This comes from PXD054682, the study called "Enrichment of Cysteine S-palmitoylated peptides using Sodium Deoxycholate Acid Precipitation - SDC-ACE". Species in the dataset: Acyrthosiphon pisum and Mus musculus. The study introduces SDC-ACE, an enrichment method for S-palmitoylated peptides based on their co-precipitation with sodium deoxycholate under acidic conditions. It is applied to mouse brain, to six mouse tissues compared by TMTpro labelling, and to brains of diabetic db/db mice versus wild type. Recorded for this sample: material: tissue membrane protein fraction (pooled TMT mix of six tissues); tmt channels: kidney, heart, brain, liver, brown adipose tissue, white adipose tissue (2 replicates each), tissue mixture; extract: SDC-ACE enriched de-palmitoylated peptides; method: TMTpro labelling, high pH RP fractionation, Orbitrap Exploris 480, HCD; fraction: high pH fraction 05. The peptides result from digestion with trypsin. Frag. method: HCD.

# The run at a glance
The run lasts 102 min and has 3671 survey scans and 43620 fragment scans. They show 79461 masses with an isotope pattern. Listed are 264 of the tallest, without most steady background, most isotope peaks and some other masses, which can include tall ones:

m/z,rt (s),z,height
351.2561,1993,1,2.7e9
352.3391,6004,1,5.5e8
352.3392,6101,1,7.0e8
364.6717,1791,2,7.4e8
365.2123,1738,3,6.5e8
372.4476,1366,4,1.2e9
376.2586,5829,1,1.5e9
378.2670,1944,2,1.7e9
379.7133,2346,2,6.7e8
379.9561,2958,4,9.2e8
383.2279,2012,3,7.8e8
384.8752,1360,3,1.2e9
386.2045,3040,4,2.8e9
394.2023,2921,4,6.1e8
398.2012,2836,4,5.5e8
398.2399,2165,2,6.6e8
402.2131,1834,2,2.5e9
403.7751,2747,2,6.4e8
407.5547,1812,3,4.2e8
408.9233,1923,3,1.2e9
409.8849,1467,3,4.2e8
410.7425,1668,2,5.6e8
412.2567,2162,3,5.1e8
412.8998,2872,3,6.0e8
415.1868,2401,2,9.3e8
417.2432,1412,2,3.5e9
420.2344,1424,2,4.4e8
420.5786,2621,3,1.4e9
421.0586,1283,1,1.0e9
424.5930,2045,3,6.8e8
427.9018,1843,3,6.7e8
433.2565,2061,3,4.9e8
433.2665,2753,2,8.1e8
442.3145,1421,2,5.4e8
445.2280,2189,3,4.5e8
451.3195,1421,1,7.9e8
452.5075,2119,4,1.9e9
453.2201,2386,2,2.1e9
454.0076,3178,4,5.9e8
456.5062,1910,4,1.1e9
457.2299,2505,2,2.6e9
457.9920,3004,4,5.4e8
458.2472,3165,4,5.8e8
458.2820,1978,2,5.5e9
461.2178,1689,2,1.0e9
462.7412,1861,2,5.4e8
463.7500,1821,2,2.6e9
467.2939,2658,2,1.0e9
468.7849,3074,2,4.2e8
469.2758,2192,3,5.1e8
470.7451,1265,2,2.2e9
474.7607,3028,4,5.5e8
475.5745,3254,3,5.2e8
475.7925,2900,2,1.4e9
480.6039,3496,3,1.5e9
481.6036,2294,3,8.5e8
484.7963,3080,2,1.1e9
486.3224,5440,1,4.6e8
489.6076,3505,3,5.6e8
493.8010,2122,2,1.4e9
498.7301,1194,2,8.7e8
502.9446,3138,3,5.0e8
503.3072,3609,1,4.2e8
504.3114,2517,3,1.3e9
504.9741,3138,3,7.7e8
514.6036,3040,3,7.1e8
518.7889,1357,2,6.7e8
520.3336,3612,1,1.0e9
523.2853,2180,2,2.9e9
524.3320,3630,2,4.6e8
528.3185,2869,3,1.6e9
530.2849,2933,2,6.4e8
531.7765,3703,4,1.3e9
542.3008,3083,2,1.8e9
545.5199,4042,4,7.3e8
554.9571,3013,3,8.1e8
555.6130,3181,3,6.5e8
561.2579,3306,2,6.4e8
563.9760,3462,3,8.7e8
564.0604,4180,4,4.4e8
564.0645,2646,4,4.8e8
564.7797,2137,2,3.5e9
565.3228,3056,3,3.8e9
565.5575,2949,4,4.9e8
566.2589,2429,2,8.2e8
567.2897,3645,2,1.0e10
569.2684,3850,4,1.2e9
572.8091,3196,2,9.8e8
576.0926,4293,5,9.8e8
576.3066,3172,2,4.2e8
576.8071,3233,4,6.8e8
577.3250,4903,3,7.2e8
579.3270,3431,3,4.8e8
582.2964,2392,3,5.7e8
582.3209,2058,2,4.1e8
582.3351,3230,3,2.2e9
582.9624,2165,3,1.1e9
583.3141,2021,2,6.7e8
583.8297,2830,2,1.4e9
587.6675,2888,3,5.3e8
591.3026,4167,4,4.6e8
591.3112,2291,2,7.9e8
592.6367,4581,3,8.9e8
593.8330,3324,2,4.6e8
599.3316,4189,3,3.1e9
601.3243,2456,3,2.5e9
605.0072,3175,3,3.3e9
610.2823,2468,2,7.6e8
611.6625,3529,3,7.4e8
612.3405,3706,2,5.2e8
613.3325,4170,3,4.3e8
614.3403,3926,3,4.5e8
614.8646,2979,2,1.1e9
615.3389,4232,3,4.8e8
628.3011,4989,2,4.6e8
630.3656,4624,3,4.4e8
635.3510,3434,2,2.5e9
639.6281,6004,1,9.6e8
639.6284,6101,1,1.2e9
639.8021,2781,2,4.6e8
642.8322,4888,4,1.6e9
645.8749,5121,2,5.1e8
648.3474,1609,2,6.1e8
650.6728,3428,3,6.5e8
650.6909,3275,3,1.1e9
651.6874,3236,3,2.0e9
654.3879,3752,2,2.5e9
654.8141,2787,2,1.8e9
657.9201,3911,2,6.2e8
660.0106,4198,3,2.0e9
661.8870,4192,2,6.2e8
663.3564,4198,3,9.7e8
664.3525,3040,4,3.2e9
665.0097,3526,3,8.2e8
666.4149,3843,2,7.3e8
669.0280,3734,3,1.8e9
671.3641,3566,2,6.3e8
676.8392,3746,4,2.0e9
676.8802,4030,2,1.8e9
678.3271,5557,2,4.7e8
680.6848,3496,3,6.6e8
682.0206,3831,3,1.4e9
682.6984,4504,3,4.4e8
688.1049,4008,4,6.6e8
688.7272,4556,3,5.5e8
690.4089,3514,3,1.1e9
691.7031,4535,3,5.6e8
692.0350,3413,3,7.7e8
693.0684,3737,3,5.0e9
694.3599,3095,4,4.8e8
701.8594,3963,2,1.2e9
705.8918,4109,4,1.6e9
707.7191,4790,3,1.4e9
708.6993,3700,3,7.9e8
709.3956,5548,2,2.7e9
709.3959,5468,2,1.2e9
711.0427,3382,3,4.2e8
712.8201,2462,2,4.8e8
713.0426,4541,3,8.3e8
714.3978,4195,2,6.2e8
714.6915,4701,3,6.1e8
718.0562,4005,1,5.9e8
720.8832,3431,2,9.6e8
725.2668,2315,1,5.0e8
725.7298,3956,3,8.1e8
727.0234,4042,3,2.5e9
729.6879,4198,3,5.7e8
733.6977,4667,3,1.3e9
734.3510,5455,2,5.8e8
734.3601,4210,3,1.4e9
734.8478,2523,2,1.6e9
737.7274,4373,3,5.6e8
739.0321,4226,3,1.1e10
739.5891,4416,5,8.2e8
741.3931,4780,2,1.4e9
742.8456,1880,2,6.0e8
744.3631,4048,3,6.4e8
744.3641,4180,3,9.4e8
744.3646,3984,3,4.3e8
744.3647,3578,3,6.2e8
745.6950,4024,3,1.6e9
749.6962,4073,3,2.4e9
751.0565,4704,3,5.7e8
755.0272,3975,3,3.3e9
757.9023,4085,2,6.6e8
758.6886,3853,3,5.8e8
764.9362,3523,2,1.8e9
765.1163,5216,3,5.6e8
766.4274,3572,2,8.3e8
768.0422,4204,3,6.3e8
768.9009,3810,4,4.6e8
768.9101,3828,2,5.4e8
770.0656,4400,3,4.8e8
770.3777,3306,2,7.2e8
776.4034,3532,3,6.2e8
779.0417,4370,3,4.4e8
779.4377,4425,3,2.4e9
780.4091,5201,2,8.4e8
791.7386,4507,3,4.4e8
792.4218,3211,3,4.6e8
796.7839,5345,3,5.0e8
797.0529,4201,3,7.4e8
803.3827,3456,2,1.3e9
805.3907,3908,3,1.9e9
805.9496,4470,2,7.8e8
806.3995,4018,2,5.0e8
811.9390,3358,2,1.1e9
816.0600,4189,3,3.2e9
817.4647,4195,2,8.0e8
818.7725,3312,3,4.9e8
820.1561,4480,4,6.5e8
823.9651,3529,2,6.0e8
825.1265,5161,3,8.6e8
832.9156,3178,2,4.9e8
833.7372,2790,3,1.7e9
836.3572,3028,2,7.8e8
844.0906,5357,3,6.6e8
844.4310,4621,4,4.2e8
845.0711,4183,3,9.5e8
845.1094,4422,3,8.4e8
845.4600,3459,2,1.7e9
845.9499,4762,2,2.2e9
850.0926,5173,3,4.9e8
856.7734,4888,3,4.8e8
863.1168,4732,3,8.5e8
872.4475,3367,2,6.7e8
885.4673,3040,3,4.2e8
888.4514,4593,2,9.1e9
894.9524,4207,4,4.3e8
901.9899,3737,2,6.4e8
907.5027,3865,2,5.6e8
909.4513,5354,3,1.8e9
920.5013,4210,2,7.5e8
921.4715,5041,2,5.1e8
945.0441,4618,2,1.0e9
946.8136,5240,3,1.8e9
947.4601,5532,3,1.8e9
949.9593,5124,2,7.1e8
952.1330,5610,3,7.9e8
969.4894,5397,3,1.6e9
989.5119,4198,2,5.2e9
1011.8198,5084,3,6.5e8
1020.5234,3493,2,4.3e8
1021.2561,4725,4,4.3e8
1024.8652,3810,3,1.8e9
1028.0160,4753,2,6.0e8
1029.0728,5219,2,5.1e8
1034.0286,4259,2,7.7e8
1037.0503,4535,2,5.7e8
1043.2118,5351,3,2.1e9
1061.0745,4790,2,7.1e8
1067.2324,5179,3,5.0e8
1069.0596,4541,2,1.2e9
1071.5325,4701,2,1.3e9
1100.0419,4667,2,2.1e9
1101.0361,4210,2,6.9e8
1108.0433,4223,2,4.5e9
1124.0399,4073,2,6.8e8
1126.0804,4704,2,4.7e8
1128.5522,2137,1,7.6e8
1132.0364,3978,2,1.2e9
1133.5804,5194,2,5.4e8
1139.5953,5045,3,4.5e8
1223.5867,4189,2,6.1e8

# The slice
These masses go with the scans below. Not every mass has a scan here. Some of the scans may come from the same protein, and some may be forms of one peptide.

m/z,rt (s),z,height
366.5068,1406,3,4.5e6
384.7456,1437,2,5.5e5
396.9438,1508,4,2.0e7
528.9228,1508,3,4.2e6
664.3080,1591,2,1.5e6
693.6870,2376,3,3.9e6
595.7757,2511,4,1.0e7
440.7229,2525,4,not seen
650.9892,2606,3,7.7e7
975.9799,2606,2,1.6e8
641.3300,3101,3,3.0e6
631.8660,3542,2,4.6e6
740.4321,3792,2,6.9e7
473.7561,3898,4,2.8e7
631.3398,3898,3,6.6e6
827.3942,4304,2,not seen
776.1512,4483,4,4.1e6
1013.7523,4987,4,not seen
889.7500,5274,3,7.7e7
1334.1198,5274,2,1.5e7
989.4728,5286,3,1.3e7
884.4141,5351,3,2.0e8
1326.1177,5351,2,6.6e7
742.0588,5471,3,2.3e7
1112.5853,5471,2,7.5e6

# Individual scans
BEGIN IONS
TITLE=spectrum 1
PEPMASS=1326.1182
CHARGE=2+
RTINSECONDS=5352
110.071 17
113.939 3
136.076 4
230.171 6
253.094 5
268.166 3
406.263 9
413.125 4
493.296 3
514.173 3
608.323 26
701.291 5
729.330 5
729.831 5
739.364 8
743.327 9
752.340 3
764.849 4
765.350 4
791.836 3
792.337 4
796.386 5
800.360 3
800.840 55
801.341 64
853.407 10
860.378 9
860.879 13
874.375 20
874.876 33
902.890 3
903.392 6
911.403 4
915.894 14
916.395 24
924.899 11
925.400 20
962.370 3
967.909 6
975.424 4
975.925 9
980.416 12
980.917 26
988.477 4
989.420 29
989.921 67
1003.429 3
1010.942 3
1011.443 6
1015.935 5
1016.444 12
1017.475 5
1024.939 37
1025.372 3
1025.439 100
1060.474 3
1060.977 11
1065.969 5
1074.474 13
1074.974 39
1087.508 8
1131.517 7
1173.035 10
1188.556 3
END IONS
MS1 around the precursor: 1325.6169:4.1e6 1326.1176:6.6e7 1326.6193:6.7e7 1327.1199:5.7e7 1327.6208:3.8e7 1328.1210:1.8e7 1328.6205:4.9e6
ID: [TMTpro]-TSDMGGYATC[Carbamidomethyl]HDFTEAVITALS (high)
From: Isocitrate dehydrogenase [NAD] subunit, mitochondrial (Idh3b, A0A668KL51)
Peak labels: H immonium at 110.071; Y immonium at 136.076; b1 at 406.263; int. C[Carbamidomethyl]HD at 413.125; b2 at 493.296; int. TC[Carbamidomethyl]HD at 514.173; b3 at 608.323; b4 at 739.364; b11 2+ at 743.327; b12-H2O 2+ at 791.836; b12-H2O 2+ M+1 at 792.337; b5 at 796.386; b12 2+ at 800.840; b12 2+ M+1 at 801.341; b6 at 853.407; b13 2+ at 874.375; b13 2+ M+1 at 874.876; b14-H2O 2+ at 915.894; b14-H2O 2+ M+1 at 916.395; b14 2+ at 924.899; b14 2+ M+1 at 925.400; b15-H2O 2+ at 980.416; b15-H2O 2+ M+1 at 980.917; b15 2+ at 989.420; b15 2+ M+1 at 989.921; b16-H2O 2+ at 1015.935; b16 2+ at 1024.939; b17 2+ at 1074.474; b8 at 1087.508; b9 at 1188.556

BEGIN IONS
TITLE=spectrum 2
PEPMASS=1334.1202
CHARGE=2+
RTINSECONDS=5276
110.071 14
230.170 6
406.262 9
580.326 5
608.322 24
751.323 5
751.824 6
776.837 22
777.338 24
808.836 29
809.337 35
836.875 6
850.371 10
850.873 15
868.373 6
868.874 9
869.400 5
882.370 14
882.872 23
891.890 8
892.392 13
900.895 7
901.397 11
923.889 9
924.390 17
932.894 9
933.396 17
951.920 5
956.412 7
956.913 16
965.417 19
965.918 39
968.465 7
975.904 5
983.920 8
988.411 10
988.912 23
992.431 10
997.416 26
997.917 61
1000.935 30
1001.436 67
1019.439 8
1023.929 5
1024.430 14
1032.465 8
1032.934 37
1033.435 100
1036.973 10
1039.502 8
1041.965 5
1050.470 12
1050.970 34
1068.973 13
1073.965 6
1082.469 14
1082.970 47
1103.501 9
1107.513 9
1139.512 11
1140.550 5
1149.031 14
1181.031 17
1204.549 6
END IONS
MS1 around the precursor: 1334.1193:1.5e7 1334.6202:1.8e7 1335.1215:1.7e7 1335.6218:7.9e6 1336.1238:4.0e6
Relative to scan 1, the neutral mass is about 16.00 Da heavier. Shared peaks include that scan's b1 and b3. Shifted by that mass, divided by the ion's charge: that scan's b6 to 869.400, b8 to 1103.501, b9 to 1204.549, b11 2+ to 751.323, b12 2+ to 808.836.
ID: [TMTpro]-TSDM[Oxidation]GGYATC[Carbamidomethyl]HDFTEAVITALS (high)
From: Isocitrate dehydrogenase [NAD] subunit, mitochondrial (Idh3b, A0A668KL51)
Peak labels: H immonium at 110.071; b1 at 406.262; a3 at 580.326; b3 at 608.322; b11 2+ at 751.323; b11 2+ M+1 at 751.824; b12 2+ at 808.836; b12 2+ M+1 at 809.337; b6 at 869.400; b13 2+ at 882.370; b13 2+ M+1 at 882.872; b14-H2O 2+ at 923.889; b14-H2O 2+ M+1 at 924.390; b14 2+ at 932.894; b14 2+ M+1 at 933.396; b7-CH4SO at 968.465; b15-H2O 2+ at 988.411; b15-H2O 2+ M+1 at 988.912; b15 2+ at 997.416; b16-H2O 2+ at 1023.929; b7 at 1032.465; b16 2+ at 1032.934; b8-CH4SO at 1039.502; b17 2+ at 1082.469; b8 at 1103.501; b9-CH4SO at 1140.550; b9 at 1204.549

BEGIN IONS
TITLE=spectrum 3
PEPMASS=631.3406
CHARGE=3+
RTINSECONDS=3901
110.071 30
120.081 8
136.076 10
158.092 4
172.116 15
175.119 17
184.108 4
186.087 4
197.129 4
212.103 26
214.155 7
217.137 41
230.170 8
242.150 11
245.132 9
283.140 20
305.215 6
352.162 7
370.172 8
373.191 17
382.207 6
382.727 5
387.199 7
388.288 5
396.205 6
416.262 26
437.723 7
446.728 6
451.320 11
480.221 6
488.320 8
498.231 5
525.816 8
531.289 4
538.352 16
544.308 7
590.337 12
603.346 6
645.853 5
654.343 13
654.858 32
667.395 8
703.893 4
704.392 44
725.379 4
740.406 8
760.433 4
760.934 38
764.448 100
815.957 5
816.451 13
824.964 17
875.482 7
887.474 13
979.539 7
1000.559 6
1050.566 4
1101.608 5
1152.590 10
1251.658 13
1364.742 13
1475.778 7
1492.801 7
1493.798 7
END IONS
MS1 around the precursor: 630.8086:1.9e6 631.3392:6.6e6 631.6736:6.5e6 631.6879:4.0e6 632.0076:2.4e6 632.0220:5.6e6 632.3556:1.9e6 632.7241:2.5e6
ID: [TMTpro]-YEGHTIFHDISLR (high)
From: Small ribosomal subunit protein uS5m (Mrps5, Q99N87)
Peak labels: H immonium at 110.071; F immonium at 120.081; Y immonium at 136.076; y1-NH3 at 158.092; y1 at 175.119; tag ion at 305.215; b4-H2O 2+ at 387.199; b4 2+ at 396.205; b5-H2O 2+ at 437.723; b5 2+ at 446.728; y4 at 488.320; y5 at 603.346; b3 at 654.343; y6 at 740.406; y7 at 887.474; y8 at 1000.559; y9 at 1101.608

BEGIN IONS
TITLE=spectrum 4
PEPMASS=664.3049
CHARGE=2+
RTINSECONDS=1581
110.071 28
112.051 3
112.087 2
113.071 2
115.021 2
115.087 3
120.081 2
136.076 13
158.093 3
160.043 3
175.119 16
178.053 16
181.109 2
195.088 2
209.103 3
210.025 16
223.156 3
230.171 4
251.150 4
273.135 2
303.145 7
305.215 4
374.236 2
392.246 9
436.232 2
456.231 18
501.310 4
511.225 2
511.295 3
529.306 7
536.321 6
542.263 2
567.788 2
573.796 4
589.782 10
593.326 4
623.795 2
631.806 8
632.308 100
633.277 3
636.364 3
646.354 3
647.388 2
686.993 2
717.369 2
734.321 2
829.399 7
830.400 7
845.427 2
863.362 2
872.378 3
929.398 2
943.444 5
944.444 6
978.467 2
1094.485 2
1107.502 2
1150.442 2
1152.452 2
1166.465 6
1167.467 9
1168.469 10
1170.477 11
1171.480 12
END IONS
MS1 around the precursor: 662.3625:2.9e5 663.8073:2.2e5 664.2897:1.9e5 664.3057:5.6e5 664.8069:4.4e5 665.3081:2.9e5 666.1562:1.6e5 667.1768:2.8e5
ID: [TMTpro]-C[Carbamidomethyl]EYDGSHR (high)
From: Prolow-density lipoprotein receptor-related protein 1 (Lrp1, Q91ZX7)
Peak labels: H immonium at 110.071; R-NH3 immonium at 112.087; Y immonium at 136.076; y1-NH3 at 158.093; y1 at 175.119; tag ion at 305.215; y4 at 456.231; y6 at 734.321; y7 at 863.362; b4 at 872.378; b5 at 929.398

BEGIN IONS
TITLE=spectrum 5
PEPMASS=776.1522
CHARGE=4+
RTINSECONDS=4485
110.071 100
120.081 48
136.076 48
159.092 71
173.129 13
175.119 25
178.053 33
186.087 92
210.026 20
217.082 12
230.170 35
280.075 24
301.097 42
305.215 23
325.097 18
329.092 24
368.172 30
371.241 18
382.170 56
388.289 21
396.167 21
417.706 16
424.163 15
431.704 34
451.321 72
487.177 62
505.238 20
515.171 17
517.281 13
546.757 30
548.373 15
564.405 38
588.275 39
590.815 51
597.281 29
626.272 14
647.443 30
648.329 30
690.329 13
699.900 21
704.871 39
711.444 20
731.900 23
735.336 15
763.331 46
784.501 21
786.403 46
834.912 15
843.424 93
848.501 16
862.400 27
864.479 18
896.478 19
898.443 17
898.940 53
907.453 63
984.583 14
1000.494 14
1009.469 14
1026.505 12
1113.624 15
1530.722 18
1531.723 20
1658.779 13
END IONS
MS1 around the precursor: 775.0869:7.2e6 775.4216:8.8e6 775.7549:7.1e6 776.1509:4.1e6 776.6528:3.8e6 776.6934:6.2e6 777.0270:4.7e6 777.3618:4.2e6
ID: ASVHC[Carbamidomethyl]AHVFTTVSEITAIEAEHM[Oxidation]LK[TMTpro] (fairly high)
From: Glycogen [starch] synthase, liver (Gys2, Q8VCB3)
Peak labels: H immonium at 110.071; F immonium at 120.081; tag ion at 305.215; b7 2+ at 382.170; b8 2+ at 431.704; y1 at 451.321; b9 2+ at 505.238; b10-H2O 2+ at 546.757; y2 at 564.405; b11-H2O 2+ at 597.281; b6 at 626.272; y3-CH4SO at 647.443; b13-H2O 2+ at 690.329; y10-CH4SO 2+ at 699.900; y3 at 711.444; y10 2+ at 731.900; a7 at 735.336; b7 at 763.331; y4-CH4SO at 784.501; y4 at 848.501; b8 at 862.400; y13-CH4SO 2+ at 864.479; y13 2+ at 896.478; y6-CH4SO at 984.583; b9 at 1009.469; y7-CH4SO at 1113.624

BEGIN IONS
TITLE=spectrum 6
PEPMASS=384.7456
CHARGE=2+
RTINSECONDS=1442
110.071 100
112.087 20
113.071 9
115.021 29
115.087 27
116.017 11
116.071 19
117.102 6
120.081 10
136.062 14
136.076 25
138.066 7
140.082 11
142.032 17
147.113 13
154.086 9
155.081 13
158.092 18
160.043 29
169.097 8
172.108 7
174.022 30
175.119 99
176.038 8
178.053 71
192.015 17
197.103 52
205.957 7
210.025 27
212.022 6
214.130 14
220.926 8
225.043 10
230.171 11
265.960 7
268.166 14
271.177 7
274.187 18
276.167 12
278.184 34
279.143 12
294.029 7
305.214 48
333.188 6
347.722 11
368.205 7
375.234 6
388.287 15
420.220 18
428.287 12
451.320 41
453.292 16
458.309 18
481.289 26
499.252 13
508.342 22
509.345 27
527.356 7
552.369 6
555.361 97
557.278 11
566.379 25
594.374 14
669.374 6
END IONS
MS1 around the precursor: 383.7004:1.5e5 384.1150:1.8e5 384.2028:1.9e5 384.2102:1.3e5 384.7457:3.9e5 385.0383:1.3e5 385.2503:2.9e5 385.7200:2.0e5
ID: GRPGIIR (fairly high)
From: Prolow-density lipoprotein receptor-related protein 1 (Lrp1, Q91ZX7)
Peak labels: R-NH3 immonium at 112.087; y1-NH3 at 158.092; y1 at 175.119; b2-NH3 at 197.103; b2 at 214.130; int. PGI at 268.166; y2-NH3 at 271.177; y5 2+ at 278.184; y6-NH3 2+ at 347.722; b4 at 368.205; a5 at 453.292; y4 at 458.309; b5 at 481.289; y5 at 555.361; a6 at 566.379; b6 at 594.374

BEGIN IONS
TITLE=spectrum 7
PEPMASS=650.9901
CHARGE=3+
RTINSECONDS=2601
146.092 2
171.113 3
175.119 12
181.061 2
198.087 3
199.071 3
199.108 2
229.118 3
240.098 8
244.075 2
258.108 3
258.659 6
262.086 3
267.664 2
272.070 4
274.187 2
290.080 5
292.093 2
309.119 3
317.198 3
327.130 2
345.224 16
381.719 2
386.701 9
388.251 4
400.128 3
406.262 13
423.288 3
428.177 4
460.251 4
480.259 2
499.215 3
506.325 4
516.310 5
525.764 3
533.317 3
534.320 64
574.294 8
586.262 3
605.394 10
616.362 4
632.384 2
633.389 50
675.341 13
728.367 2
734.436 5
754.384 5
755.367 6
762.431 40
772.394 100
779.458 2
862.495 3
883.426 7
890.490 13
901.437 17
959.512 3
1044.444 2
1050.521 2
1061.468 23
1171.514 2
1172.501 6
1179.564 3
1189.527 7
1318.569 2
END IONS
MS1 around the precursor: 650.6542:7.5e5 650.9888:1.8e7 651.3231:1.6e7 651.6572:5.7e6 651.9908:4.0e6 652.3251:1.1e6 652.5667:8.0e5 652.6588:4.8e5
ID: [TMTpro]-TQVEQC[Carbamidomethyl]EPTNDAVR (high)
From: Glycogen [starch] synthase, liver (Gys2, Q8VCB3)
Peak labels: int. AV at 171.113; y1 at 175.119; int. PT at 199.108; int. VE at 229.118; int. EQ-H2O at 240.098; int. EQ at 258.108; int. C[Carbamidomethyl]E-CO at 262.086; int. C[Carbamidomethyl]E-H2O at 272.070; y2 at 274.187; int. C[Carbamidomethyl]E at 290.080; y3 at 345.224; y7 2+ at 386.701; b1 at 406.262; int. PTND at 428.177; y4 at 460.251; int. PTNDA at 499.215; a2 at 506.325; b2-H2O at 516.310; b2 at 534.320; y5 at 574.294; y10-H2O 2+ at 586.262; a3 at 605.394; b3-NH3 at 616.362; b3 at 633.389; y6 at 675.341; a4 at 734.436; y7-H2O at 754.384; y7-NH3 at 755.367; b4 at 762.431; y7 at 772.394; a5 at 862.495; y8-H2O at 883.426; b5 at 890.490; y8 at 901.437; y9-NH3 at 1044.444; b6 at 1050.521; y9 at 1061.468; y10-H2O at 1171.514; y10-NH3 at 1172.501; b7 at 1179.564; y10 at 1189.527; y11 at 1318.569

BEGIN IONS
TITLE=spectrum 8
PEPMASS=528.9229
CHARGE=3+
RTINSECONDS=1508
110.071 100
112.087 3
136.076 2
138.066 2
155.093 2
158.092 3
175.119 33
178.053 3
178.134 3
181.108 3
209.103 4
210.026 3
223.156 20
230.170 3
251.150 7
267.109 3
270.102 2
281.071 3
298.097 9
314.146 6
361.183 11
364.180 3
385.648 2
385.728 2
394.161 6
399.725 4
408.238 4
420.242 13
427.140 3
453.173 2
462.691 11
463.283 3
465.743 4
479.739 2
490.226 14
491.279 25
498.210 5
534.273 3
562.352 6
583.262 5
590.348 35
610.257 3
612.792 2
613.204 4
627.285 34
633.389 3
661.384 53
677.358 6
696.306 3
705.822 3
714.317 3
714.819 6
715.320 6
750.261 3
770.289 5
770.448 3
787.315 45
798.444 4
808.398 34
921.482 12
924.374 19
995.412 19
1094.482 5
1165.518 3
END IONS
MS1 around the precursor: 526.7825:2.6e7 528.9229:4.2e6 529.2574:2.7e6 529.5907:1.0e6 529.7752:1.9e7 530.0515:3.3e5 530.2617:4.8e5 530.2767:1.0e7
ID: [TMTpro]-DAVAHC[Carbamidomethyl]HEADR (high)
From: E3 SUMO-protein ligase RanBP2 (Ranbp2, Q9ERU9)
Peak labels: H immonium at 110.071; R-NH3 immonium at 112.087; y1-NH3 at 158.092; y1 at 175.119; int. AH-CO at 181.108; int. AH at 209.103; int. HE at 267.109; int. HC[Carbamidomethyl]-CO at 270.102; int. HC[Carbamidomethyl] at 298.097; y5 2+ at 314.146; y3 at 361.183; y6-NH3 2+ at 385.648; y6 2+ at 394.161; b5 2+ at 399.725; b1 at 420.242; int. C[Carbamidomethyl]HE at 427.140; int. HEAD at 453.173; y7 2+ at 462.691; a2 at 463.283; b6 2+ at 479.739; y4 at 490.226; b2 at 491.279; y8 2+ at 498.210; a3 at 562.352; y10 2+ at 583.262; b3 at 590.348; y5-NH3 at 610.257; b8 2+ at 612.792; y5 at 627.285; a4 at 633.389; b4 at 661.384; b10 2+ at 705.822; y6-NH3 at 770.289; a5 at 770.448; y6 at 787.315; b5 at 798.444; y7 at 924.374; y8 at 995.412; y9 at 1094.482; y10 at 1165.518

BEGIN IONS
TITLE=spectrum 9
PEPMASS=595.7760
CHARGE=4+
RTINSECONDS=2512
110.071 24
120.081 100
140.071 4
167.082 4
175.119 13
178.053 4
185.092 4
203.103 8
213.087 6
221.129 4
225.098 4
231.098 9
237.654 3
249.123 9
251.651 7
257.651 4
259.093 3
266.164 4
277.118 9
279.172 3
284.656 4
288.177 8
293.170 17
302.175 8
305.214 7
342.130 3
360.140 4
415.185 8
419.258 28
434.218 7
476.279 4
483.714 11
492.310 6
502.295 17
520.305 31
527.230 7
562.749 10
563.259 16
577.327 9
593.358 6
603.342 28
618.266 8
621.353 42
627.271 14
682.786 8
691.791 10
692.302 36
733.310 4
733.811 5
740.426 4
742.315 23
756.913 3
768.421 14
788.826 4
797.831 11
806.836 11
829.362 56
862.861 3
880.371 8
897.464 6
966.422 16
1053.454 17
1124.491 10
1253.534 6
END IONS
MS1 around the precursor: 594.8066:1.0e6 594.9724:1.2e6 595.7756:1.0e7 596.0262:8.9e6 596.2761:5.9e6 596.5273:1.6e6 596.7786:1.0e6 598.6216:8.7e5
ID: [TMTpro]-NTTFETEEASHHEEC[Carbamidomethyl]VR (high)
From: Septin-8 (Septin8, Q8CHH9)
Peak labels: H immonium at 110.071; F immonium at 120.081; y1 at 175.119; int. TT-H2O at 185.092; int. TT at 203.103; int. ET-H2O at 213.087; int. TF-CO at 221.129; int. SH at 225.098; int. ET at 231.098; int. TF at 249.123; int. EE at 259.093; int. FE at 277.118; tag ion at 305.214; int. ETE-H2O at 342.130; int. ETE at 360.140; y6 2+ at 415.185; b1 at 419.258; y3 at 434.218; y7 2+ at 483.714; a2 at 492.310; b2-H2O at 502.295; b2 at 520.305; y8 2+ at 527.230; y9 2+ at 562.749; y4 at 563.259; a3 at 593.358; b3-H2O at 603.342; y10-H2O 2+ at 618.266; b3 at 621.353; y10 2+ at 627.271; y11-H2O 2+ at 682.786; y11 2+ at 691.791; y5 at 692.302; y12-H2O 2+ at 733.310; y12-H2O 2+ M+1 at 733.811; a4 at 740.426; y12 2+ at 742.315; b4 at 768.421; y13-H2O 2+ at 797.831; y13 2+ at 806.836; y6 at 829.362; y14 2+ at 880.371; b5 at 897.464; y7 at 966.422; y8 at 1053.454; y9 at 1124.491; y10 at 1253.534

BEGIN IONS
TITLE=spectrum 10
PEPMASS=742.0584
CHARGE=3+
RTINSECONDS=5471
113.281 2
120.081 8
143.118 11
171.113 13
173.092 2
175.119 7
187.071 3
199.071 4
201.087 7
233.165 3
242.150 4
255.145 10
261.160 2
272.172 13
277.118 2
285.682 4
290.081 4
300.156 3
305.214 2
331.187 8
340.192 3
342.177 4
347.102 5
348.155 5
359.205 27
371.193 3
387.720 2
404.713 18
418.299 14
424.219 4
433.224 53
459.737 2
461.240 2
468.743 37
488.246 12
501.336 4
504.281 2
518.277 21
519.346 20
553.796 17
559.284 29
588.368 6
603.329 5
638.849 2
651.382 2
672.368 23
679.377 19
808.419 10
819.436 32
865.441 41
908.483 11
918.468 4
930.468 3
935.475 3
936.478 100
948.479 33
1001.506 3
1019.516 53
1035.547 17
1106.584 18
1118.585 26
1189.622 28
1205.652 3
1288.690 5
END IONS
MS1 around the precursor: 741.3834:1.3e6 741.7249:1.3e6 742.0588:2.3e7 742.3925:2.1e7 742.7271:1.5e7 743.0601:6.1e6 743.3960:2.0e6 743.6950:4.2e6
ID: [TMTpro]-LTC[Carbamidomethyl]EGAVAVAEFIAESPR (high)
From: Protein phosphatase 1 regulatory subunit 37 (Ppp1r37, Q8BKR5)
Peak labels: F immonium at 120.081; int. AV-CO at 143.118; int. AV at 171.113; int. AE-CO at 173.092; y1 at 175.119; int. EG at 187.071; int. AE at 201.087; int. FI-CO at 233.165; int. AVA at 242.150; y2-NH3 at 255.145; int. FI at 261.160; y2 at 272.172; int. EF at 277.118; int. C[Carbamidomethyl]E at 290.081; int. VAE at 300.156; tag ion at 305.214; y3-NH3 at 342.177; int. C[Carbamidomethyl]EG at 347.102; int. AEF at 348.155; y3 at 359.205; int. AVAE at 371.193; b1 at 418.299; int. AEFI at 461.240; y4 at 488.246; b2-H2O at 501.336; b2 at 519.346; y5 at 559.284; a3 at 651.382; y6 at 672.368; b3 at 679.377; b4 at 808.419; y7 at 819.436; b5 at 865.441; a6 at 908.483; b6-H2O at 918.468; y8-H2O at 930.468; b6 at 936.478; y8 at 948.479; y9-H2O at 1001.506; y9 at 1019.516; b7 at 1035.547; b8 at 1106.584; y10 at 1118.585; y11 at 1189.622; b9 at 1205.652; y12 at 1288.690

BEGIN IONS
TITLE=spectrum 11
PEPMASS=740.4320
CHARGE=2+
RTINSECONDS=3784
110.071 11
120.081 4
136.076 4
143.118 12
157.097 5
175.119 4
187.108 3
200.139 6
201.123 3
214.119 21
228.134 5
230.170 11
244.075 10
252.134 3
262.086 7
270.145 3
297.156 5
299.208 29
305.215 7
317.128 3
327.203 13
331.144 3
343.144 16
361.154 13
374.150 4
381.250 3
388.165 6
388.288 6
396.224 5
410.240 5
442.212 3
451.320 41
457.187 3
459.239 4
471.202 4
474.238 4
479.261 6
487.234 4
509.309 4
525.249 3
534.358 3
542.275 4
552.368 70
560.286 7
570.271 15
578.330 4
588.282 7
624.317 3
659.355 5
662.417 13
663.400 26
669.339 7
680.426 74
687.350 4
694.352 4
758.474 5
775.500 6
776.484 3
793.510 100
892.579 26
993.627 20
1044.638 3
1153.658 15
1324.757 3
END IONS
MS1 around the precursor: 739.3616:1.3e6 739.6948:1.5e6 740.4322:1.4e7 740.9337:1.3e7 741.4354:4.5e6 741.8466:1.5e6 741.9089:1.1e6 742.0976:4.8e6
ID: VGGIC[Carbamidomethyl]TVIQTK[TMTpro] (high)
From: Glycogen [starch] synthase, liver (Gys2, Q8VCB3)
Peak labels: b2 at 157.097; int. TV at 201.123; b3 at 214.119; int. GGI at 228.134; int. C[Carbamidomethyl]T-H2O at 244.075; int. C[Carbamidomethyl]T at 262.086; a4 at 299.208; tag ion at 305.215; b4 at 327.203; int. GIC[Carbamidomethyl] at 331.144; int. C[Carbamidomethyl]TV-H2O at 343.144; int. C[Carbamidomethyl]TV at 361.154; int. GGIC[Carbamidomethyl] at 388.165; y1 at 451.320; a5 at 459.239; int. IC[Carbamidomethyl]TV at 474.238; b5 at 487.234; y2-H2O at 534.358; y2 at 552.368; a6 at 560.286; b6-H2O at 570.271; b6 at 588.282; a7 at 659.355; y3-H2O at 662.417; y3-NH3 at 663.400; b7-H2O at 669.339; y3 at 680.426; b7 at 687.350; y4-H2O at 775.500; y4-NH3 at 776.484; y4 at 793.510; y5 at 892.579; y6 at 993.627; y7 at 1153.658

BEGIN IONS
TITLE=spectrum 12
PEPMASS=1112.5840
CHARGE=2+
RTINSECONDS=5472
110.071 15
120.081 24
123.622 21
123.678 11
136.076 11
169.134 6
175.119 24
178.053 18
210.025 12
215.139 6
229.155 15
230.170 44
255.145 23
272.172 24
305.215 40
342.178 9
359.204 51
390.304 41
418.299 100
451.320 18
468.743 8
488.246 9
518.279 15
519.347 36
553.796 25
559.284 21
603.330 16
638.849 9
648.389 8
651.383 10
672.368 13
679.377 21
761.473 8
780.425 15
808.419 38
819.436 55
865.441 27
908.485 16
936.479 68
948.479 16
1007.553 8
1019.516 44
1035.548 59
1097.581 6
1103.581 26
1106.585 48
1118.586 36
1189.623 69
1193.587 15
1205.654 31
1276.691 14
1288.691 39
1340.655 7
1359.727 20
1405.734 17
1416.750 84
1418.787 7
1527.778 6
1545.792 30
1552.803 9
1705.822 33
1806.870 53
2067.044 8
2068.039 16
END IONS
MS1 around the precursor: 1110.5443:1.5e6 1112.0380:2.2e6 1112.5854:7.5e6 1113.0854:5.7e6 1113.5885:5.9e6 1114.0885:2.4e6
The same neutral mass as scan 10, in a different charge state and at about the same time. Recurring here: scan 10's y5, y6, y7, y8, y9, y10, y11 and y12.
ID: [TMTpro]-LTC[Carbamidomethyl]EGAVAVAEFIAESPR (high)
From: Protein phosphatase 1 regulatory subunit 37 (Ppp1r37, Q8BKR5)
Peak labels: F immonium at 120.081; y1 at 175.119; y2-NH3 at 255.145; y2 at 272.172; tag ion at 305.215; y3-NH3 at 342.178; y3 at 359.204; a1 at 390.304; b1 at 418.299; y4 at 488.246; b2 at 519.347; y5 at 559.284; a3 at 651.383; y6 at 672.368; b3 at 679.377; a4 at 780.425; b4 at 808.419; y7 at 819.436; b5 at 865.441; a6 at 908.485; b6 at 936.479; y8 at 948.479; a7 at 1007.553; y9 at 1019.516; b7 at 1035.548; parent-H2O 2+ at 1103.581; b8 at 1106.585; y10 at 1118.586; y11 at 1189.623; b9 at 1205.654; b10 at 1276.691; y12 at 1288.691; y13 at 1359.727; b11 at 1405.734; y14 at 1416.750; y15-H2O at 1527.778; y15 at 1545.792; b12 at 1552.803; y16 at 1705.822; y17 at 1806.870

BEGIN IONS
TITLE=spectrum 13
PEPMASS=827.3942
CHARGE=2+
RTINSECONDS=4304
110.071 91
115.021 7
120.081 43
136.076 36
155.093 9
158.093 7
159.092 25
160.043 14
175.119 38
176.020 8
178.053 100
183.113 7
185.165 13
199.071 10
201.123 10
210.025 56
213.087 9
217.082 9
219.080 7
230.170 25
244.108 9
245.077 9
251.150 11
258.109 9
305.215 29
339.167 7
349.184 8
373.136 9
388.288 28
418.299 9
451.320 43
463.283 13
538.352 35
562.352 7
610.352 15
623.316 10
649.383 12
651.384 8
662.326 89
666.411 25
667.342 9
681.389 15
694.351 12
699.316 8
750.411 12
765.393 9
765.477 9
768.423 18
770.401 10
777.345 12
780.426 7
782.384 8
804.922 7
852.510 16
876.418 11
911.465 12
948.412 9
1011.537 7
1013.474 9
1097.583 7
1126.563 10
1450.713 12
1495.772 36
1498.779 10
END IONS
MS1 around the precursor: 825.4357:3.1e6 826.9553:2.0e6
ID: unidentified

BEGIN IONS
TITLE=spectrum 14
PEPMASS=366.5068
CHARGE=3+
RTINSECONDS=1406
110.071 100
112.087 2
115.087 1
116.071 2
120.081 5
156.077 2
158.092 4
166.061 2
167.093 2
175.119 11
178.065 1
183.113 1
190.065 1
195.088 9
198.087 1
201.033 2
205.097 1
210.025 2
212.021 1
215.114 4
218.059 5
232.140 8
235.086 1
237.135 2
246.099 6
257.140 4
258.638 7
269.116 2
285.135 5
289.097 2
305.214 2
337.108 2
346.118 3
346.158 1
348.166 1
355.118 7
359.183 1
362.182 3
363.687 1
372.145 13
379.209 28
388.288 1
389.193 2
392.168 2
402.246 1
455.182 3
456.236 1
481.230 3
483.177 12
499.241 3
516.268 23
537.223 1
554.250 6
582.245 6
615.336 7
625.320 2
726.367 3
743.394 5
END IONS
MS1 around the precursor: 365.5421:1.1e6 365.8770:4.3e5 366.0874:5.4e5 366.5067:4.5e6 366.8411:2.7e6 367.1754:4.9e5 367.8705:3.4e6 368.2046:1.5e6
ID: HGC[Carbamidomethyl]QVHFGR (high)
From: Glycogen [starch] synthase, liver (Gys2, Q8VCB3)
Peak labels: H immonium at 110.071; R-NH3 immonium at 112.087; F immonium at 120.081; y1-NH3 at 158.092; a2 at 167.093; y1 at 175.119; b3 2+ at 178.065; int. GC[Carbamidomethyl]-CO at 190.065; b2 at 195.088; int. FG at 205.097; y2-NH3 at 215.114; int. GC[Carbamidomethyl] at 218.059; y2 at 232.140; int. VH at 237.135; int. HF-CO at 257.140; y4 2+ at 258.638; int. HF at 285.135; int. C[Carbamidomethyl]Q at 289.097; b3-H2O at 337.108; int. GC[Carbamidomethyl]Q at 346.118; b3 at 355.118; y3-NH3 at 362.182; y6-NH3 2+ at 363.687; y3 at 379.209; a4 at 455.182; b4 at 483.177; y4-NH3 at 499.241; y4 at 516.268; a5 at 554.250; b5 at 582.245; y5 at 615.336; y6-NH3 at 726.367; y6 at 743.394

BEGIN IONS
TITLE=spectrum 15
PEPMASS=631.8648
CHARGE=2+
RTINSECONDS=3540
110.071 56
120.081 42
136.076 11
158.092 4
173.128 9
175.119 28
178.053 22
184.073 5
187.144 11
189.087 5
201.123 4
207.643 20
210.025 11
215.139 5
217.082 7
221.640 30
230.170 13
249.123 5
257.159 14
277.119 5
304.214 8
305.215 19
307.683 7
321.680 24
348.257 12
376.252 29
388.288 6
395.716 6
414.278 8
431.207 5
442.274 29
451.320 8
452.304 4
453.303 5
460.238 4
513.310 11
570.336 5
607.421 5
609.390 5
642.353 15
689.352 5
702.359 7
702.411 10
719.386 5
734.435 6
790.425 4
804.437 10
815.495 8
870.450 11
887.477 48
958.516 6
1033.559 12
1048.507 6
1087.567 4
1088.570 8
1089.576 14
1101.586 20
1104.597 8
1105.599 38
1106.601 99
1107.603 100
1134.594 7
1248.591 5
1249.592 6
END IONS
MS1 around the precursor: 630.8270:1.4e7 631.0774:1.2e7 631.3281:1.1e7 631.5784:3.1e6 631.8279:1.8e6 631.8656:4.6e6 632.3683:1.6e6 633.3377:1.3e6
ID: [TMTpro]-APAGTLC[Carbamidomethyl]LR (high)
From: F-box/WD repeat-containing protein 1A (Btrc, Q3ULA2)
Peak labels: y1-NH3 at 158.092; y1 at 175.119; tag ion at 305.215; a1 at 348.257; b1 at 376.252; y7 2+ at 395.716; y3-NH3 at 431.207; y6-NH3 at 702.359; b5 at 702.411; y6 at 719.386; y7 at 790.425; b6 at 815.495; y8-NH3 at 870.450; y8 at 887.477

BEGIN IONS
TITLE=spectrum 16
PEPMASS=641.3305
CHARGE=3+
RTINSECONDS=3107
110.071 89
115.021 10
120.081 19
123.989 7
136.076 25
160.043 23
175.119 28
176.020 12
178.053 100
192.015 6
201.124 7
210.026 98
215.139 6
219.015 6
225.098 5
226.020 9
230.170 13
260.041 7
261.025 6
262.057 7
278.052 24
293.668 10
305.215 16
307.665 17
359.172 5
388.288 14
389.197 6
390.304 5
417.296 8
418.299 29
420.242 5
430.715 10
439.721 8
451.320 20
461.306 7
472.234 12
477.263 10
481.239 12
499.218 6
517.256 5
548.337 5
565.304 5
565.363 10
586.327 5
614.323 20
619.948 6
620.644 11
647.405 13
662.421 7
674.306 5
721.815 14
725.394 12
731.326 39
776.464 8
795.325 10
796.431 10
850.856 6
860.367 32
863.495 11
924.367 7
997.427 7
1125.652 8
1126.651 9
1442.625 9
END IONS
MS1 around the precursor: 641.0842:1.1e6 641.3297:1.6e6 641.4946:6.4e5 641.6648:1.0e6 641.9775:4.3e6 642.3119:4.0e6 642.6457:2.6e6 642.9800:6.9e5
ID: [TMTpro]-DGHYTTFAC[Carbamidomethyl]NK[TMTpro] (high)
From: Ubiquitin carboxyl-terminal hydrolase 11 (Usp11, Q99K46)
Peak labels: H immonium at 110.071; F immonium at 120.081; Y immonium at 136.076; tag ion at 305.215; b3 2+ at 307.665; b4 2+ at 389.197; b1 at 420.242; b5-H2O 2+ at 430.715; b5 2+ at 439.721; y1 at 451.320; b2 at 477.263; b6-H2O 2+ at 481.239; y2-NH3 at 548.337; y2 at 565.363; a3 at 586.327; b3 at 614.323; y3 at 725.394; y4 at 796.431
Further peaks fit a co-eluting peptide: [TMTpro]-IPFNSHEGGC[Carbamidomethyl]GAAM[Oxidation]R (3+, m/z 641.98): y1 at 175.119; b3 at 662.421; b4 at 776.464; y8 at 795.325; b5 at 863.495; y9 at 924.367

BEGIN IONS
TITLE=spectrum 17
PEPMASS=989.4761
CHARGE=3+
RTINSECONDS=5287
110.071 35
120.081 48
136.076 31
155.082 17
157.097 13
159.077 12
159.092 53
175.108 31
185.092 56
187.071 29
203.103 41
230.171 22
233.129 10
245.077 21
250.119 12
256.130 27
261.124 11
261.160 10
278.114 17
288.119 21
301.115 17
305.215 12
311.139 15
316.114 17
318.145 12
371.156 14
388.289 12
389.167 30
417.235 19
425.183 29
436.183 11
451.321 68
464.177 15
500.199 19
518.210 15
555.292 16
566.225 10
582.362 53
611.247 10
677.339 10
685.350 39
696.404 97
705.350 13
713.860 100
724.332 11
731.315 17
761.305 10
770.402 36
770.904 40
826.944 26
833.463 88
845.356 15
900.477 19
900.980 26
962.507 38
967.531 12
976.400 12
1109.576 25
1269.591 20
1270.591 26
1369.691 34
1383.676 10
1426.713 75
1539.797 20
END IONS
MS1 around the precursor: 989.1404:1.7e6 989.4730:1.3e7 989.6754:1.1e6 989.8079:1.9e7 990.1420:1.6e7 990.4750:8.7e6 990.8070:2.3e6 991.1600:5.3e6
ID: TTADEWGENYFLIGPYFEHNMK[TMTpro] (high)
From: Glycogen [starch] synthase, liver (Gys2, Q8VCB3)
Peak labels: H immonium at 110.071; F immonium at 120.081; Y immonium at 136.076; int. GP at 155.082; int. AD-CO at 159.077; W immonium at 159.092; a2 at 175.108; b2-H2O at 185.092; int. AD at 187.071; b2 at 203.103; int. PY-CO at 233.129; int. DE at 245.077; int. NY-CO at 250.119; b3-H2O at 256.130; int. PY at 261.124; int. FL at 261.160; int. NY at 278.114; int. TAD at 288.119; int. GEN at 301.115; tag ion at 305.215; int. YF at 311.139; int. ADE at 316.114; int. GPY at 318.145; b4-H2O at 371.156; b4 at 389.167; y4 2+ at 417.235; int. NYF at 425.183; y1 at 451.321; int. GENY at 464.177; b5-H2O at 500.199; b5 at 518.210; y6 2+ at 555.292; y2 at 582.362; y8 2+ at 685.350; y3 at 696.404; y9-NH3 2+ at 705.350; y9 2+ at 713.860; b7 at 761.305; y10 2+ at 770.402; y10 2+ M+1 at 770.904; y11 2+ at 826.944; y4 at 833.463; y12 2+ at 900.477; y12 2+ M+1 at 900.980; y5 at 962.507; y6 at 1109.576; y8 at 1369.691; y9 at 1426.713; y10 at 1539.797

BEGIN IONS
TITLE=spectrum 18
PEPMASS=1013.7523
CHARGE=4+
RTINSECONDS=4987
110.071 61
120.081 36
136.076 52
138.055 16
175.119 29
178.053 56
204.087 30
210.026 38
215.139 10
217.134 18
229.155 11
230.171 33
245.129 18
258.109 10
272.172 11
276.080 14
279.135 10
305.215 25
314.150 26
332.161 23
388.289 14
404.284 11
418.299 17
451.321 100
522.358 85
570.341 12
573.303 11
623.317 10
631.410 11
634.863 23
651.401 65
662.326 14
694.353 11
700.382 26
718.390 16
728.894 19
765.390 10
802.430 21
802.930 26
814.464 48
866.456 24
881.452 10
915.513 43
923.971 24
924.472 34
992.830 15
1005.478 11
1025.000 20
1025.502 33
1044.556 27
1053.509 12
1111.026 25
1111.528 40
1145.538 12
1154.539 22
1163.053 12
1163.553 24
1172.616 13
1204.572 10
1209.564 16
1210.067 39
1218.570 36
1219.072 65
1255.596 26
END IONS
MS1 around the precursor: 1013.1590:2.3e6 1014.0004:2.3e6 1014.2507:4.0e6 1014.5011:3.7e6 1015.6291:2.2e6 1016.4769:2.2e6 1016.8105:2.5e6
ID: [TMTpro]-C[Carbamidomethyl]K[TMTpro]LEEMGFQDSDGDSQPFSLQETYEAK[TMTpro] (high)
From: Septin-8 (Septin8, Q8CHH9)
Peak labels: F immonium at 120.081; Y immonium at 136.076; int. PF-CO at 217.134; int. PF at 245.129; int. QE at 258.109; tag ion at 305.215; int. PFS-H2O at 314.150; int. PFS at 332.161; y1 at 451.321; y2 at 522.358; b4 2+ at 570.341; int. PFSLQ at 573.303; b5 2+ at 634.863; y3 at 651.401; b6 2+ at 700.382; b7 2+ at 728.894; b8 2+ at 802.430; b8 2+ M+1 at 802.930; y4 at 814.464; b9 2+ at 866.456; y5 at 915.513; b10 2+ at 923.971; b10 2+ M+1 at 924.472; b12 2+ at 1025.000; b12 2+ M+1 at 1025.502; y6 at 1044.556; b13 2+ at 1053.509; b14 2+ at 1111.026; b14 2+ M+1 at 1111.528; b15-H2O 2+ at 1145.538; b15 2+ at 1154.539; y7 at 1172.616; b16-H2O 2+ at 1209.564; b16-NH3 2+ at 1210.067; b16 2+ at 1218.570; b16 2+ M+1 at 1219.072

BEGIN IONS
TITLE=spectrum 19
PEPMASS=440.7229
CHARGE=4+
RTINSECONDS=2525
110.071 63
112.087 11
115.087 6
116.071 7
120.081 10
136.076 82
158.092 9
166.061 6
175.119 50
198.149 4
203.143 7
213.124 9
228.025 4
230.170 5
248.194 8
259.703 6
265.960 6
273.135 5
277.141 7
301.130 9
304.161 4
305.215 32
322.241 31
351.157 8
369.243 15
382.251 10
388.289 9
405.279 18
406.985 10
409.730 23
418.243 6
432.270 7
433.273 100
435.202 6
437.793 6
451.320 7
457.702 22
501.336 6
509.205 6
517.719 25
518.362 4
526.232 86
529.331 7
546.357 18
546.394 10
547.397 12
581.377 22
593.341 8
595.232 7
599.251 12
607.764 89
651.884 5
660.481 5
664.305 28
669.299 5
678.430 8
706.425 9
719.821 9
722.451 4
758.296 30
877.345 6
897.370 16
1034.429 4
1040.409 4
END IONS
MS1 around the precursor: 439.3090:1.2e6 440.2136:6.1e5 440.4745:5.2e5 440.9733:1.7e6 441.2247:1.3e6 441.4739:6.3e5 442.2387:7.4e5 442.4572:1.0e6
ID: [TMTpro]-QIYHRYC[Carbamidomethyl]MER (high)
From: Glycogen [starch] synthase, liver (Gys2, Q8VCB3) (or a close relative)
Peak labels: H immonium at 110.071; R-NH3 immonium at 112.087; Y immonium at 136.076; y1-NH3 at 158.092; y1 at 175.119; int. YH-CO at 273.135; int. YH at 301.130; y2 at 304.161; tag ion at 305.215; y7 3+ at 351.157; a1 at 405.279; b1 at 433.273; y3 at 435.202; y6 2+ at 457.702; y7-NH3 2+ at 517.719; a2 at 518.362; y7 2+ at 526.232; b2-NH3 at 529.331; b2 at 546.357; y4 at 595.232; y8-NH3 2+ at 599.251; y8 2+ at 607.764; y9 2+ at 664.305; y5 at 758.296; y6-NH3 at 897.370; y7-NH3 at 1034.429

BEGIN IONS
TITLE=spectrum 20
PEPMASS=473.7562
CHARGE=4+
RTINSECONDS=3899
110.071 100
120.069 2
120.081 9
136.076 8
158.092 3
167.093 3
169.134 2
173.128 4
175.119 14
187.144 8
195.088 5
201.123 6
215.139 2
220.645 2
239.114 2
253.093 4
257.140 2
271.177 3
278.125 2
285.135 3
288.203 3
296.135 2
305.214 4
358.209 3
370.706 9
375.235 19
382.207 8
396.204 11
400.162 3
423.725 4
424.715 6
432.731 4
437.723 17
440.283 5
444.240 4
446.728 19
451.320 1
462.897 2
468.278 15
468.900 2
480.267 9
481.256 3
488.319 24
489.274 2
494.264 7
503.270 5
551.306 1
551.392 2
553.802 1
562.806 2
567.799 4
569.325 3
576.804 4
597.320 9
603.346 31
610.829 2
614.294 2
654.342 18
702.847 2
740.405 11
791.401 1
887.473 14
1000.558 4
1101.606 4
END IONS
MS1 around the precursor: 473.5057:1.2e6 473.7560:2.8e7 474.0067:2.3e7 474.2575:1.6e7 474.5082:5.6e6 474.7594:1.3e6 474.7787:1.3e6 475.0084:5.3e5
The same neutral mass as scan 3, at another charge and at about the same time. Recurring here: scan 3's b5 2+, y1, y4, y5, y6, y7, y8 and y9.
ID: [TMTpro]-YEGHTIFHDISLR (high)
From: Small ribosomal subunit protein uS5m (Mrps5, Q99N87)
Peak labels: H immonium at 110.071; F immonium at 120.081; Y immonium at 136.076; y1-NH3 at 158.092; int. GH-CO at 167.093; int. IS-CO at 173.128; y1 at 175.119; int. TI-CO at 187.144; int. GH at 195.088; int. IS at 201.123; int. TI at 215.139; int. HT at 239.114; int. HD at 253.093; int. FH-CO at 257.140; y2-NH3 at 271.177; int. GHT-H2O at 278.125; int. FH at 285.135; y2 at 288.203; int. GHT at 296.135; tag ion at 305.214; y3-NH3 at 358.209; y6 2+ at 370.706; y3 at 375.235; b4 2+ at 396.204; int. FHD at 400.162; b5-H2O 2+ at 437.723; a1 at 440.283; y7 2+ at 444.240; b5 2+ at 446.728; b1 at 468.278; b9 3+ at 468.900; y4 at 488.319; b6-H2O 2+ at 494.264; b6 2+ at 503.270; y9 2+ at 551.306; b7-H2O 2+ at 567.799; a2 at 569.325; b7 2+ at 576.804; b2 at 597.320; y5 at 603.346; y10-H2O 2+ at 610.829; b3 at 654.342; b9 2+ at 702.847; y6 at 740.405; b4 at 791.401; y7 at 887.473; y8 at 1000.558; y9 at 1101.606

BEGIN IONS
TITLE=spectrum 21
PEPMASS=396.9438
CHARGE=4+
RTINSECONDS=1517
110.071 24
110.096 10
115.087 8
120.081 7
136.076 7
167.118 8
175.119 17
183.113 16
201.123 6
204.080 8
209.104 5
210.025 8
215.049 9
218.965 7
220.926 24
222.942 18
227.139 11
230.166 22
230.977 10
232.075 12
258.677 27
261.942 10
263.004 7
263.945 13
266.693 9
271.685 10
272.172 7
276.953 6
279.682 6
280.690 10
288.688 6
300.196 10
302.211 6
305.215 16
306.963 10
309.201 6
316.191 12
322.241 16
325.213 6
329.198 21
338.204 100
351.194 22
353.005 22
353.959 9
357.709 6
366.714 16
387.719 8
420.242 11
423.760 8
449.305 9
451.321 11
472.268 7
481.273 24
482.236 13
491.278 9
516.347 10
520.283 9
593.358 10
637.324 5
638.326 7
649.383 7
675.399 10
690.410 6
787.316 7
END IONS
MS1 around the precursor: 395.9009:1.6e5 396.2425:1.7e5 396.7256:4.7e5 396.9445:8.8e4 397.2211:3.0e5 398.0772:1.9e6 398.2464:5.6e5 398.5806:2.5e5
Same neutral mass as scan 8, at another charge and at about the same time. Shared peaks include scan 8's b1, b2, y1 and y6.
ID: [TMTpro]-DAVAHC[Carbamidomethyl]HEADR (fairly high)
From: E3 SUMO-protein ligase RanBP2 (Ranbp2, Q9ERU9)
Peak labels: H immonium at 110.071; y1 at 175.119; tag ion at 305.215; b1 at 420.242; b2 at 491.278; y6 at 787.316

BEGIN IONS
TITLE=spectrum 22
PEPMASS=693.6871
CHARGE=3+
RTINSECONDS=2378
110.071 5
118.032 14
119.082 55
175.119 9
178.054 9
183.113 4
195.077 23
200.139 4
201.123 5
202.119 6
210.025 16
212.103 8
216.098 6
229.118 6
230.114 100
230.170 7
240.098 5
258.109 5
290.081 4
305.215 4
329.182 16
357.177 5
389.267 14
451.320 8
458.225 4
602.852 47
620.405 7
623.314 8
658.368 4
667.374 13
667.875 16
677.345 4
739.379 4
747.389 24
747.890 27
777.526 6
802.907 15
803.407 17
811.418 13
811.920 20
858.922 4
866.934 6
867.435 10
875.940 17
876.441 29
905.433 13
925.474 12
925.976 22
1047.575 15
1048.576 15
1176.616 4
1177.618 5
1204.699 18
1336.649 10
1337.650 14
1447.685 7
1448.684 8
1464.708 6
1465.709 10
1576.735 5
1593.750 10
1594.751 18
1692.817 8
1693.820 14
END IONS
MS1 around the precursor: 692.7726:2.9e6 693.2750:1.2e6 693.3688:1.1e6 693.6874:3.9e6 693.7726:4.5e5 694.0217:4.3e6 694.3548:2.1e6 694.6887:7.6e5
ID: TQVEQC[Carbamidomethyl]EPTNDAVRK[TMTpro] (high)
From: Glycogen [starch] synthase, liver (Gys2, Q8VCB3)
Peak labels: a2 at 202.119; b2-H2O at 212.103; b2 at 230.114; tag ion at 305.215; b3 at 329.182; int. QVE at 357.177; y4 2+ at 389.267; y1 at 451.320; b4 at 458.225; y8 2+ at 602.852; y9-H2O 2+ at 658.368; y9 2+ at 667.374; y9 2+ M+1 at 667.875; y10 2+ at 747.389; y10 2+ M+1 at 747.890; y4 at 777.526; y11-NH3 2+ at 802.907; y11-NH3 2+ M+1 at 803.407; y11 2+ at 811.418; y11 2+ M+1 at 811.920; y12-H2O 2+ at 866.934; y12-H2O 2+ M+1 at 867.435; y12 2+ at 875.940; y12 2+ M+1 at 876.441; y13 2+ at 925.474; y13 2+ M+1 at 925.976; y8 at 1204.699

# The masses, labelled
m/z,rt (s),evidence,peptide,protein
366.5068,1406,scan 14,HGC[Carbamidomethyl]QVHFGR,Gys2
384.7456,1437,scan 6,GRPGIIR,Lrp1
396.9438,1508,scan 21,[TMTpro]-DAVAHC[Carbamidomethyl]HEADR,Ranbp2
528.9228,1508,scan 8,[TMTpro]-DAVAHC[Carbamidomethyl]HEADR,Ranbp2
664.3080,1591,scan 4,[TMTpro]-C[Carbamidomethyl]EYDGSHR,Lrp1
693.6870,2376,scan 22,TQVEQC[Carbamidomethyl]EPTNDAVRK[TMTpro],Gys2
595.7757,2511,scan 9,[TMTpro]-NTTFETEEASHHEEC[Carbamidomethyl]VR,Septin8
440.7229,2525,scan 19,[TMTpro]-QIYHRYC[Carbamidomethyl]MER,Gys2 (or a close relative)
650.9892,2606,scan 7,[TMTpro]-TQVEQC[Carbamidomethyl]EPTNDAVR,Gys2
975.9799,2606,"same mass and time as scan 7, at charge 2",[TMTpro]-TQVEQC[Carbamidomethyl]EPTNDAVR,Gys2
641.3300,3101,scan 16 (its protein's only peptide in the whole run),[TMTpro]-DGHYTTFAC[Carbamidomethyl]NK[TMTpro],Usp11 (rests on one peptide)
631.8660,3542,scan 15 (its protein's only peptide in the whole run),[TMTpro]-APAGTLC[Carbamidomethyl]LR,Btrc (rests on one peptide)
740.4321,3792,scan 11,VGGIC[Carbamidomethyl]TVIQTK[TMTpro],Gys2
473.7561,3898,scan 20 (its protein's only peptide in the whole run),[TMTpro]-YEGHTIFHDISLR,Mrps5 (rests on one peptide)
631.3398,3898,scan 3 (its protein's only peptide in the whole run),[TMTpro]-YEGHTIFHDISLR,Mrps5 (rests on one peptide)
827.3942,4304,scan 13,not assigned,-
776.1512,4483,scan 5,ASVHC[Carbamidomethyl]AHVFTTVSEITAIEAEHM[Oxidation]LK[TMTpro],Gys2
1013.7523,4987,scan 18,[TMTpro]-C[Carbamidomethyl]K[TMTpro]LEEMGFQDSDGDSQPFSLQETYEAK[TMTpro],Septin8
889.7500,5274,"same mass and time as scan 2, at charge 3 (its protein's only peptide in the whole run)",[TMTpro]-TSDM[Oxidation]GGYATC[Carbamidomethyl]HDFTEAVITALS,Idh3b (rests on one peptide)
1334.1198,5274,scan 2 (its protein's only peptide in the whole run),[TMTpro]-TSDM[Oxidation]GGYATC[Carbamidomethyl]HDFTEAVITALS,Idh3b (rests on one peptide)
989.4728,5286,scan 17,TTADEWGENYFLIGPYFEHNMK[TMTpro],Gys2
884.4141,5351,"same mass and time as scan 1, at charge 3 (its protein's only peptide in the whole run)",[TMTpro]-TSDMGGYATC[Carbamidomethyl]HDFTEAVITALS,Idh3b (rests on one peptide)
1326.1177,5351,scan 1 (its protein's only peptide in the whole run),[TMTpro]-TSDMGGYATC[Carbamidomethyl]HDFTEAVITALS,Idh3b (rests on one peptide)
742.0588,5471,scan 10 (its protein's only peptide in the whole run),[TMTpro]-LTC[Carbamidomethyl]EGAVAVAEFIAESPR,Ppp1r37 (rests on one peptide)
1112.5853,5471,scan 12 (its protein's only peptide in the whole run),[TMTpro]-LTC[Carbamidomethyl]EGAVAVAEFIAESPR,Ppp1r37 (rests on one peptide)

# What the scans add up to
- Scans 4 and 6: 2 peptides of Prolow-density lipoprotein receptor-related protein 1 (Lrp1, Q91ZX7). These scans cover residues 534-540 and 2405-2412 of its 4545 residues.
- Scans 5, 7, 11, 14, 17, 19 and 22: 7 peptides of Glycogen [starch] synthase, liver (Gys2, Q8VCB3). These scans cover residues 41-51, 54-90, 98-106 and 237-271 of its 704 residues. 1 of the peptides could also come from a close relative.
- Scans 9 and 18: 2 peptides of Septin-8 (Septin8, Q8CHH9). These scans cover residues 66-82 and 303-329 of its 429 residues.